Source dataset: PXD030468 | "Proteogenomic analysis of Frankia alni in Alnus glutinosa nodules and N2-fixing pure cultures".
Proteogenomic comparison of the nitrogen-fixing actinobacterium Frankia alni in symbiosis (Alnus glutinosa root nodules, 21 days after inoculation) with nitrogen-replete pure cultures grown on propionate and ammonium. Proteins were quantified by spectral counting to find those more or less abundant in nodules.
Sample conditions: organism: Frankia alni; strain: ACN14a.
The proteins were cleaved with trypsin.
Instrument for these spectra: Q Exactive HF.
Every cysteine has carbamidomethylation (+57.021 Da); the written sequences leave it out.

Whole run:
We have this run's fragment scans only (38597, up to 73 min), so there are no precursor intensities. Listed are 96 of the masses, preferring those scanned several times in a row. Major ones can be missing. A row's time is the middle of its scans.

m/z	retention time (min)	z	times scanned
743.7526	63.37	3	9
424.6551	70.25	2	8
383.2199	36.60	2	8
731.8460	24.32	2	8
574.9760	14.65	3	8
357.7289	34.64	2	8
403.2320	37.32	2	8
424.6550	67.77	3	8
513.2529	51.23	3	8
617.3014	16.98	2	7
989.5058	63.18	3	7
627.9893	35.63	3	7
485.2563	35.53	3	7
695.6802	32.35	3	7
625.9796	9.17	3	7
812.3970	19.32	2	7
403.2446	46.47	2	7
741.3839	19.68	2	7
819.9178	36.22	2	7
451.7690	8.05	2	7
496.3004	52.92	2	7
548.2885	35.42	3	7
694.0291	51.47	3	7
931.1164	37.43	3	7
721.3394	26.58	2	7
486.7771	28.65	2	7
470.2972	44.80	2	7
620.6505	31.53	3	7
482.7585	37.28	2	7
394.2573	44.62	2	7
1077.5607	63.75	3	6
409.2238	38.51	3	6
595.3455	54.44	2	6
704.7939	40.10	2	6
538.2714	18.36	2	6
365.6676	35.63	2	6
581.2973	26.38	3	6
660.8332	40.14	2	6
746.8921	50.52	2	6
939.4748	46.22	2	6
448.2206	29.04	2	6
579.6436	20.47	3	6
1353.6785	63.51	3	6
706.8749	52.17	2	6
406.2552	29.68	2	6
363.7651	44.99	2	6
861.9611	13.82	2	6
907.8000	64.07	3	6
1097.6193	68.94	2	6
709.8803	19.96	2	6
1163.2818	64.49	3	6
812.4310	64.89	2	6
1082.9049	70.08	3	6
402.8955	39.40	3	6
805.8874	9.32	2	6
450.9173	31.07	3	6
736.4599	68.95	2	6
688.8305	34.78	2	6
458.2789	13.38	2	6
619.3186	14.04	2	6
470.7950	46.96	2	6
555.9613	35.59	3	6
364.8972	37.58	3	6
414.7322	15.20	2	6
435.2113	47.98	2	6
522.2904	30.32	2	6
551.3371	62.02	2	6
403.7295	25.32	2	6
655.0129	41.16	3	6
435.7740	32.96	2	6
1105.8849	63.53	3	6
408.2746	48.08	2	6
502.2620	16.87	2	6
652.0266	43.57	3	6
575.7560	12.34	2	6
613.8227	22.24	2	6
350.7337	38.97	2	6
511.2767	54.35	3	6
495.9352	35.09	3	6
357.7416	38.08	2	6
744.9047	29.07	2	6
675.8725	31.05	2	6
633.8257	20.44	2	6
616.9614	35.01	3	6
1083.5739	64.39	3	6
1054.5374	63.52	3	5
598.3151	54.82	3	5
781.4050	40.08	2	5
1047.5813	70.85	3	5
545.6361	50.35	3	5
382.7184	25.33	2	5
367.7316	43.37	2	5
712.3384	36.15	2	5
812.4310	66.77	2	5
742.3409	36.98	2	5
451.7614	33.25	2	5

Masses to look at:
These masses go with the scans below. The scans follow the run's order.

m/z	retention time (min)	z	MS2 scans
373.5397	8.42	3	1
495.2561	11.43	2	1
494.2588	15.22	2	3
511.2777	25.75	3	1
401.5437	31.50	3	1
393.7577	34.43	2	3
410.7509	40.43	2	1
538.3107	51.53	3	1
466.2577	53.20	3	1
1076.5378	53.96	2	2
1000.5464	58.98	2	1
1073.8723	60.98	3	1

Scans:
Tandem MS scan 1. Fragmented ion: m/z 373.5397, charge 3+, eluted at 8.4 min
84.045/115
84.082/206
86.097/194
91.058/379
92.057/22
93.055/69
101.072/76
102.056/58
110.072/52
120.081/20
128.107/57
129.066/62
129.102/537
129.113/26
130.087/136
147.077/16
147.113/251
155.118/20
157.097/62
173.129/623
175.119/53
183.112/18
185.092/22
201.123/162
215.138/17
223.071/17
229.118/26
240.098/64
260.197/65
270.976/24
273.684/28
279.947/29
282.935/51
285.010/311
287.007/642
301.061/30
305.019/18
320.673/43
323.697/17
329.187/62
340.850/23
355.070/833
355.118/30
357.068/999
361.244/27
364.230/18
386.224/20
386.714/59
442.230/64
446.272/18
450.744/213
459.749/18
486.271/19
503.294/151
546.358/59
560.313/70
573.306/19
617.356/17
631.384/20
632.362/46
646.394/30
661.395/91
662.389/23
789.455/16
Annotated peaks: y1 = 147.11; y2 = 260.20; y3 = 361.24; y5 = 546.36; y5^2+ = 273.68; y6 = 661.40; y7 = 789.46; y8^2+ = 459.75; b2 = 201.12; y1-H2O = 129.10; y1-NH3 = 130.09; y7-H2O^2+ = 386.22; y7-NH3^2+ = 386.71; y8-H2O^2+ = 450.74; b2-H2O = 183.11; a2 = 173.13; imm. E-H2O = 84.05; imm. K-NH3 = 84.08; imm. L/I = 86.10; imm. Q = 101.07; imm. E = 102.06
Proposed peptides:
1. TVEQDGKTIK (0.99)

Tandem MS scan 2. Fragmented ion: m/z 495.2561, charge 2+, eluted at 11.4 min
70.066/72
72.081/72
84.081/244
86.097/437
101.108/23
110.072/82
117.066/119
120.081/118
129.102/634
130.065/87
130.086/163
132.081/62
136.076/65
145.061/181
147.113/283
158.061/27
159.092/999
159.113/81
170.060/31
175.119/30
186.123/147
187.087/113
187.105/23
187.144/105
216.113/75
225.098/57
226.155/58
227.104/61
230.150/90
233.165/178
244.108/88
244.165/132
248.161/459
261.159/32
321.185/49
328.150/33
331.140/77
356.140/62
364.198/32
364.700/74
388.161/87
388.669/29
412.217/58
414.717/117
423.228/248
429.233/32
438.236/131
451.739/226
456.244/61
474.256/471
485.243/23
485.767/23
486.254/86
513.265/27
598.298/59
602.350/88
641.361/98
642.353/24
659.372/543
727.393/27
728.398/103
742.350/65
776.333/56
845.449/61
Annotated peaks: y1 = 147.11; y2 = 248.16; y4 = 474.26; y5 = 602.35; y6 = 659.37; y7 = 845.45; y7^2+ = 423.23; y8^2+ = 451.74; b2 = 145.06; b3 = 331.14; b4 = 388.16; b7 = 742.35; y1-H2O = 129.10; y1-NH3 = 130.09; y2-H2O = 230.15; y4-H2O = 456.24; y6-H2O = 641.36; y6-H2O^2+ = 321.19; y7-NH3^2+ = 414.72; a2 = 117.07; parent-H2O^2+ = 486.25; int. GK = 186.12; int. GW-CO = 216.11; int. KP = 226.16; int. PE = 227.10; int. GW = 244.11; int. PET = 328.15; int. GKPE = 412.22; imm. P = 70.07; imm. K-NH3 = 84.08; imm. K = 101.11; imm. W = 159.09
Proposed peptides:
1. SGWGKPETK (0.99)

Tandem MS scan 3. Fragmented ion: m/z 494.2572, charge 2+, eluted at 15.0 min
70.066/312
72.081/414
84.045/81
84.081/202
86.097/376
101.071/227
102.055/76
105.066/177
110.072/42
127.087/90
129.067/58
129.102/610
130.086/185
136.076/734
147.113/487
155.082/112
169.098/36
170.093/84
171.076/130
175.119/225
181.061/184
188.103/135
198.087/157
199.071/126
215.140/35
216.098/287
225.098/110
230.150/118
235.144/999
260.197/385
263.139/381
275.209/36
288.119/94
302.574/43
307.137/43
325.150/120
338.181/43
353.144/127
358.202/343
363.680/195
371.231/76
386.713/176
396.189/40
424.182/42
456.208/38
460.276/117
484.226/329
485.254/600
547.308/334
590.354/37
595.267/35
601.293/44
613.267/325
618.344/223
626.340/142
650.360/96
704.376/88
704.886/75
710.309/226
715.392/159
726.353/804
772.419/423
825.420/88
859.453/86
Annotated peaks: y1 = 147.11; y2 = 260.20; y4 = 460.28; y5 = 547.31; y6 = 618.34; y7 = 715.39; y7^2+ = 358.20; y8 = 772.42; y8^2+ = 386.71; y9 = 859.45; b2 = 216.10; y1-H2O = 129.10; y1-NH3 = 130.09; y3-H2O = 371.23; b2-H2O = 198.09; b2-NH3 = 199.07; b4-NH3 = 353.14; b5-NH3 = 424.18; b8-H2O = 710.31; a1 = 101.07; a2 = 188.10; parent-H2O^2+ = 485.25; int. GP-CO = 127.09; int. GP = 155.08; int. PA = 169.10; int. SAE = 288.12; int. PASAE = 456.21; imm. P = 70.07; imm. E-H2O = 84.05; imm. K-NH3 = 84.08; imm. L/I = 86.10; imm. E = 102.06
Proposed peptides:
1. QSGPASAEIK (0.99)
Further peaks fit a co-eluting peptide: YVLEGHDR, 2+, precursor 494.75. Ions: y1 = 175.12; b2 = 263.14; y4 = 484.23; y5 = 613.27; y6 = 726.35; y7 = 825.42

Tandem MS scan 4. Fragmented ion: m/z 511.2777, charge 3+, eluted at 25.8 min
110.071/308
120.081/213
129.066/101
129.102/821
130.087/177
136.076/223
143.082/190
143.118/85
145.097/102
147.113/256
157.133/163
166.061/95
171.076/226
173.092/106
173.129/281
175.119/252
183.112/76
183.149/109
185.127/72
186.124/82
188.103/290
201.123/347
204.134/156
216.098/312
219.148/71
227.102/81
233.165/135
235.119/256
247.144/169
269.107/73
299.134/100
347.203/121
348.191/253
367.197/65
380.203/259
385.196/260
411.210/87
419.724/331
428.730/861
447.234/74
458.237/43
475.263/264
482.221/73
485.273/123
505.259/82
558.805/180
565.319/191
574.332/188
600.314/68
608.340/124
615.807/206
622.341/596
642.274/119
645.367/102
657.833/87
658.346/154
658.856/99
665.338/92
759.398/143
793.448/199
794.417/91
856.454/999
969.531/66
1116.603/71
Annotated peaks: y1 = 175.12; y5 = 565.32; y6 = 622.34; y7 = 759.40; y7^2+ = 380.20; y8 = 856.45; y8^2+ = 428.73; y9 = 969.53; y9^2+ = 485.27; y10 = 1116.60; y10^2+ = 558.81; y11^2+ = 608.34; b2 = 216.10; b3-H2O = 299.13; b8-NH3^2+ = 447.23; a2 = 188.10; int. TV-CO = 173.13; int. TV-H2O = 183.11; int. TV = 201.12; int. VF-CO = 219.15; int. PH = 235.12; int. VF = 247.14; int. TVF = 348.19; imm. H = 110.07; imm. F = 120.08
Proposed peptides:
1. NTTVFIPHGPGHVR (0.95)

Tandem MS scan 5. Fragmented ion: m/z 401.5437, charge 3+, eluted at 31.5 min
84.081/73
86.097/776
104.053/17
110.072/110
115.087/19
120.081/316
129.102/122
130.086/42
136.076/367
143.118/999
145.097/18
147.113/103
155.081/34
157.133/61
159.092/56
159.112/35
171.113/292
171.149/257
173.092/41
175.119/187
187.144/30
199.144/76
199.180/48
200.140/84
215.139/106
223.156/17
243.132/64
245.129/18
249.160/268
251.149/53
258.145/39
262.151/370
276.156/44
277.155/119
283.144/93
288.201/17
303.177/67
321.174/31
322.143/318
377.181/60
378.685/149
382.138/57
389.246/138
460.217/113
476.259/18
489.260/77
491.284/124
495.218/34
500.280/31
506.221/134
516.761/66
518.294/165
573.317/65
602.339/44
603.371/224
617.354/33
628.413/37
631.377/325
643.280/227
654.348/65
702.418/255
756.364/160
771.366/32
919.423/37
Annotated peaks: y1 = 175.12; y2 = 262.15; y3 = 377.18; y4 = 506.22; y5 = 643.28; y5^2+ = 322.14; y6 = 756.36; y6^2+ = 378.69; y7 = 919.42; y7^2+ = 460.22; y8^2+ = 516.76; b2 = 171.11; a2 = 143.12; int. LH-CO = 223.16; int. LY-CO = 249.16; int. LH = 251.15; int. LY = 277.16; int. HED = 382.14; int. LHED = 495.22; imm. L/I = 86.10; imm. H = 110.07; imm. Y = 136.08
Proposed peptides:
1. GLLYLHEDSR (0.95)

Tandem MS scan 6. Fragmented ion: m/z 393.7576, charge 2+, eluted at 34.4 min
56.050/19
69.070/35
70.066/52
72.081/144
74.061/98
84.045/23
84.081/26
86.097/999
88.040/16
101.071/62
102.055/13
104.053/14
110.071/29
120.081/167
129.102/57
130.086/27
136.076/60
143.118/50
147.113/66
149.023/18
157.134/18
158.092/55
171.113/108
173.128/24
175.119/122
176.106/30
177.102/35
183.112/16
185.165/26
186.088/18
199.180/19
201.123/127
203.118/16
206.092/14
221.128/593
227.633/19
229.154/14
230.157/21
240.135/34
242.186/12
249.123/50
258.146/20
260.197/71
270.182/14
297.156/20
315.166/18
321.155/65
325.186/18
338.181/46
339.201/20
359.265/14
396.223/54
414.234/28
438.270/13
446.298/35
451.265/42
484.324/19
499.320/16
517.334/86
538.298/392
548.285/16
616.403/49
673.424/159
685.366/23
Annotated peaks: y1 = 147.11; y2 = 260.20; y3 = 359.27; y4 = 446.30; y5 = 517.33; y6 = 616.40; y7 = 673.42; b2 = 171.11; b3 = 270.18; y1-H2O = 129.10; y1-NH3 = 130.09; y5-H2O = 499.32; a2 = 143.12; a3 = 242.19; int. VAS-H2O = 240.14; int. VAS = 258.15; int. GVAS = 315.17; imm. V = 72.08; imm. K-NH3 = 84.08; imm. L/I = 86.10
Proposed peptides:
1. IGVASVIK (0.99)

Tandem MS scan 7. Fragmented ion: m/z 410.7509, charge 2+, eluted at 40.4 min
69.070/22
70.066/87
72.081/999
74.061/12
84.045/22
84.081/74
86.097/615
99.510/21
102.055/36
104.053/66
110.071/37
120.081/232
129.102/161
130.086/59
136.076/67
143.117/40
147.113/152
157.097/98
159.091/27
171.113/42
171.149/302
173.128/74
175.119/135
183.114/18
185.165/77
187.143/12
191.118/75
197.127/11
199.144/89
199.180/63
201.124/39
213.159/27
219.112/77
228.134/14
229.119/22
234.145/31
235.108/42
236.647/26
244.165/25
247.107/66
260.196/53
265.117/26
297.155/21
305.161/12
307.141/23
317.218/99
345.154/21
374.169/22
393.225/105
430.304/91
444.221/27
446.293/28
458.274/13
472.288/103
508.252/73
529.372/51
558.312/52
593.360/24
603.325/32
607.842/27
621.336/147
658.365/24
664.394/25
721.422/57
Annotated peaks: y1 = 147.11; y2 = 260.20; y4 = 446.29; y5 = 593.36; y6 = 664.39; y7 = 721.42; b2 = 157.10; b3 = 228.13; y1-NH3 = 130.09; b5-H2O = 444.22; a2 = 129.10; int. VL-CO = 185.17; int. AF-CO = 191.12; int. VL = 213.16; int. AF = 219.11; int. FS = 235.11; imm. V = 72.08; imm. K-NH3 = 84.08; imm. L/I = 86.10; imm. F = 120.08
Proposed peptides:
1. VGAFSVLK (0.99)

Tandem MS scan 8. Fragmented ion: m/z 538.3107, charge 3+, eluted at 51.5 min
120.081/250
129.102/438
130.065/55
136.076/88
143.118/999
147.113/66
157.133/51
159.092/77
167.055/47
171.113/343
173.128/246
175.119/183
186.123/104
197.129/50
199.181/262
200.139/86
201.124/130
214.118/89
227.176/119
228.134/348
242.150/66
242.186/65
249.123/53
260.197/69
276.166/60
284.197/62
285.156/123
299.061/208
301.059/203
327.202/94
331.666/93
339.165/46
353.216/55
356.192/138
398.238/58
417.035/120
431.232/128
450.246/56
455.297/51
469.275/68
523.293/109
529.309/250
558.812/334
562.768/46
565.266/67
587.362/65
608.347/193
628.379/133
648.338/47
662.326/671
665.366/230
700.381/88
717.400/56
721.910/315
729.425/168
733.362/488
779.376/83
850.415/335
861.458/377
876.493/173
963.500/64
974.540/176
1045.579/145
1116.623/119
Annotated peaks: y1 = 175.12; y6 = 662.33; y6^2+ = 331.67; y7 = 733.36; y8 = 861.46; y8^2+ = 431.23; y9 = 974.54; y10 = 1045.58; y10^2+ = 523.29; y11 = 1116.62; y11^2+ = 558.81; y12^2+ = 608.35; y13^2+ = 665.37; y14^2+ = 721.91; b2 = 171.11; b3 = 284.20; b4 = 398.24; a2 = 143.12; int. NV-CO = 186.12; int. IL-CO = 199.18; int. KA = 200.14; int. NV = 214.12; int. IL = 227.18; int. LN = 228.13; int. VAA = 242.15; int. IK = 242.19; int. NVA = 285.16; int. LNV = 327.20; int. NVAA = 356.19; imm. F = 120.08
Proposed peptides:
1. GILNVAAIKAPGFGER (0.99)

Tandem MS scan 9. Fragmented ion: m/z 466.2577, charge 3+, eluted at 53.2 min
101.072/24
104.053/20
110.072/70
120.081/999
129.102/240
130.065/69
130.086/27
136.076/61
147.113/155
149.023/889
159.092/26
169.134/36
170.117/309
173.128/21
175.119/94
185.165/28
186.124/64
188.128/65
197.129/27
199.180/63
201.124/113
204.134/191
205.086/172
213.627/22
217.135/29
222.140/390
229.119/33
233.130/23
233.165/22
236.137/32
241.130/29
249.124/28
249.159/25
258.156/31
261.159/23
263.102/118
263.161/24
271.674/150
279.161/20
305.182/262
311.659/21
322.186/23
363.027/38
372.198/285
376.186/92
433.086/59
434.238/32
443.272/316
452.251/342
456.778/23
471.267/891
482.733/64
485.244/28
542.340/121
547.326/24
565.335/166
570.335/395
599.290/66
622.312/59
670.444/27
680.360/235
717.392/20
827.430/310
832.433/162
Annotated peaks: y1 = 147.11; y2 = 204.13; y3 = 305.18; y4 = 452.25; y5 = 565.34; y6 = 680.36; y7 = 827.43; b2 = 258.16; b3 = 372.20; b4 = 471.27; b4^2+ = 236.14; b5 = 570.34; b7 = 832.43; y1-H2O = 129.10; y1-NH3 = 130.09; y2-H2O = 186.12; y4-H2O = 434.24; y5-H2O = 547.33; b2-NH3 = 241.13; a4 = 443.27; a5 = 542.34; int. DI-CO = 201.12; int. DI = 229.12; int. IF-CO = 233.17; int. FT = 249.12; int. IF = 261.16; int. FD = 263.10; int. FDI = 376.19; imm. F = 120.08
Proposed peptides:
1. TRNVVFDIFTGK (0.99)

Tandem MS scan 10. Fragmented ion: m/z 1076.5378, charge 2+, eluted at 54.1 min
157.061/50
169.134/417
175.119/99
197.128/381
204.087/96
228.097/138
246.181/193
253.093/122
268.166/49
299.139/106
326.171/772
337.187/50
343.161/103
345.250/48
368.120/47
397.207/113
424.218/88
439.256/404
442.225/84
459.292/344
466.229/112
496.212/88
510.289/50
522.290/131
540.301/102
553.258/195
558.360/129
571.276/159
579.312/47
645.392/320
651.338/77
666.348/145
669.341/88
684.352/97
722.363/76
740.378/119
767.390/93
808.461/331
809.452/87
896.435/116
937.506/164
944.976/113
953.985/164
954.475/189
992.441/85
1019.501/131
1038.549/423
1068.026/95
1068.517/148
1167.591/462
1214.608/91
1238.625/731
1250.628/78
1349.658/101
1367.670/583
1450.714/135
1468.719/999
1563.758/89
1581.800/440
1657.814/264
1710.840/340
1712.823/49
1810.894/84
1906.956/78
Annotated peaks: y2 = 246.18; y3 = 345.25; y4 = 459.29; y5 = 558.36; y6 = 645.39; y7 = 808.46; y8 = 937.51; y9 = 1038.55; y10 = 1167.59; y11 = 1238.63; y12 = 1367.67; y13 = 1468.72; y14 = 1581.80; y15 = 1710.84; y17 = 1906.96; y17^2+ = 953.99; b4 = 343.16; b5 = 442.23; b6 = 571.28; b7 = 684.35; y12-H2O = 1349.66; y13-H2O = 1450.71; y17-H2O^2+ = 944.98; b2-H2O = 157.06; b3-H2O = 228.10; b5-H2O = 424.22; b6-H2O = 553.26; b7-H2O = 666.35; b8-H2O = 767.39; b9-H2O = 896.44; parent-NH3^2+ = 1068.03; int. PV-CO = 169.13; int. PV = 197.13; int. APV = 268.17; int. PVE = 326.17; int. APVE = 397.21; int. PVEL = 439.26; int. PVELT = 540.30; int. PVELTE = 669.34
Proposed peptides:
1. SSAPVELTEAETEYSVNVVK (0.99)

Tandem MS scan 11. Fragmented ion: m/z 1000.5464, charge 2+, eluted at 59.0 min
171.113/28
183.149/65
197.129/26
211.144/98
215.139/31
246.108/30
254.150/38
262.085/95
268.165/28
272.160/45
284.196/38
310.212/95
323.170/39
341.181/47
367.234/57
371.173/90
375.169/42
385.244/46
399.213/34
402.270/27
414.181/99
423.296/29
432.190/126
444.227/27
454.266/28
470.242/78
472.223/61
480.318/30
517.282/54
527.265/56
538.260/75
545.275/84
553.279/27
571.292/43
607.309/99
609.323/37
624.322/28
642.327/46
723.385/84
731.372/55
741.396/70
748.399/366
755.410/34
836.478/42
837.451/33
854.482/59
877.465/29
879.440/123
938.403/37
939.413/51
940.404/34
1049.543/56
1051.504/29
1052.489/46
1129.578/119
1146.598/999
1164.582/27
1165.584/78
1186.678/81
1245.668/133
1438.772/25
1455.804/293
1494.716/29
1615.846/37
Annotated peaks: y4 = 538.26; y6 = 748.40; y7 = 879.44; y9 = 1049.54; y10 = 1146.60; y11 = 1245.67; y13 = 1455.80; y14 = 1615.85; b2 = 171.11; b3 = 284.20; b4 = 385.24; b5 = 545.28; b6 = 642.33; b7 = 755.41; b8 = 854.48; y6-NH3 = 731.37; y10-NH3 = 1129.58; y13-NH3 = 1438.77; b4-H2O = 367.23; b5-H2O = 527.27; b6-H2O = 624.32; a5 = 517.28; int. PI-CO = 183.15; int. VP = 197.13; int. PI = 211.14; int. IT = 215.14; int. VPG = 254.15; int. TC = 262.09; int. PGI = 268.17; int. GIT = 272.16; int. PIV = 310.21; int. CPI = 371.17; int. ITC = 375.17; int. GITC = 432.19; int. CPIV = 470.24; int. ITCP = 472.22
Proposed peptides:
1. IGITCPIVPGIMPINNYK (0.90)

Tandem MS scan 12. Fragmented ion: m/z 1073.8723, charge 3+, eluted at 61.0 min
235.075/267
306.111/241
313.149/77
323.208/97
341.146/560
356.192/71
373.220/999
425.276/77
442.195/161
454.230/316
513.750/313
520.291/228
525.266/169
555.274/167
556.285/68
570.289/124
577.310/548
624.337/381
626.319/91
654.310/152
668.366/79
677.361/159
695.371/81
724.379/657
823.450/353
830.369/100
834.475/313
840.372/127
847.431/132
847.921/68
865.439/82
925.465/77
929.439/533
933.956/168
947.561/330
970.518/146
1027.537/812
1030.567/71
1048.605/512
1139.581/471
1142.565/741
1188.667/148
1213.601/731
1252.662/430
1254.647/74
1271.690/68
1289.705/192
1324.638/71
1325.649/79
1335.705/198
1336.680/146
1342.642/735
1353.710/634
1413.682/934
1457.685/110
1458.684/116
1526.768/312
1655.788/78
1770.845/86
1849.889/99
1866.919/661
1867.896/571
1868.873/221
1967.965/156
Annotated peaks: y3 = 373.22; y4 = 520.29; y5 = 577.31; y6 = 724.38; y7 = 823.45; y8 = 970.52; y9 = 1027.54; y10 = 1142.57; y11 = 1213.60; y12 = 1342.64; y13 = 1413.68; y14 = 1526.77; y17 = 1866.92; y17^2+ = 933.96; y18 = 1967.97; b9 = 929.44; b10^2+ = 513.75; b11 = 1139.58; b11^2+ = 570.29; b12 = 1252.66; b13 = 1353.71; b13^2+ = 677.36; b16^2+ = 847.43; y3-NH3 = 356.19; y12-H2O = 1324.64; y17-NH3 = 1849.89; b13-H2O = 1335.71; b13-NH3 = 1336.68; int. TPN = 313.15; int. PPK = 323.21; int. PNE = 341.15; int. PIIT = 425.28; int. TPNE = 442.20; int. PNEL = 454.23; int. PNELA = 525.27; int. PNELAE = 654.31; y12-H2O isotope = 1325.65
Proposed peptides:
1. MSAPPKSE[Methyl]SPIITPNELAEADGFVFGFPTR (0.60)
2. MSAPPK[Methyl]SESPIITPNELAEADGFVFGFPTR (0.25)
The site of the modification is ambiguous.

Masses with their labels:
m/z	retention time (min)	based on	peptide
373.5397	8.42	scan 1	TVEQDGKTIK
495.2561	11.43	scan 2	SGWGKPETK
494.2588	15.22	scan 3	QSGPASAEIK
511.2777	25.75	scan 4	NTTVFIPHGPGHVR
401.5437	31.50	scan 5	GLLYLHEDSR
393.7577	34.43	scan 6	IGVASVIK
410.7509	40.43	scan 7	VGAFSVLK
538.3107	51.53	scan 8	GILNVAAIKAPGFGER
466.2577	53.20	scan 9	TRNVVFDIFTGK
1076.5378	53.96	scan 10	SSAPVELTEAETEYSVNVVK
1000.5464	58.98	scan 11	IGITCPIVPGIMPINNYK
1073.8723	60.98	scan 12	MSAPPKSE[Methyl]SPIITPNELAEADGFVFGFPTR (site uncertain)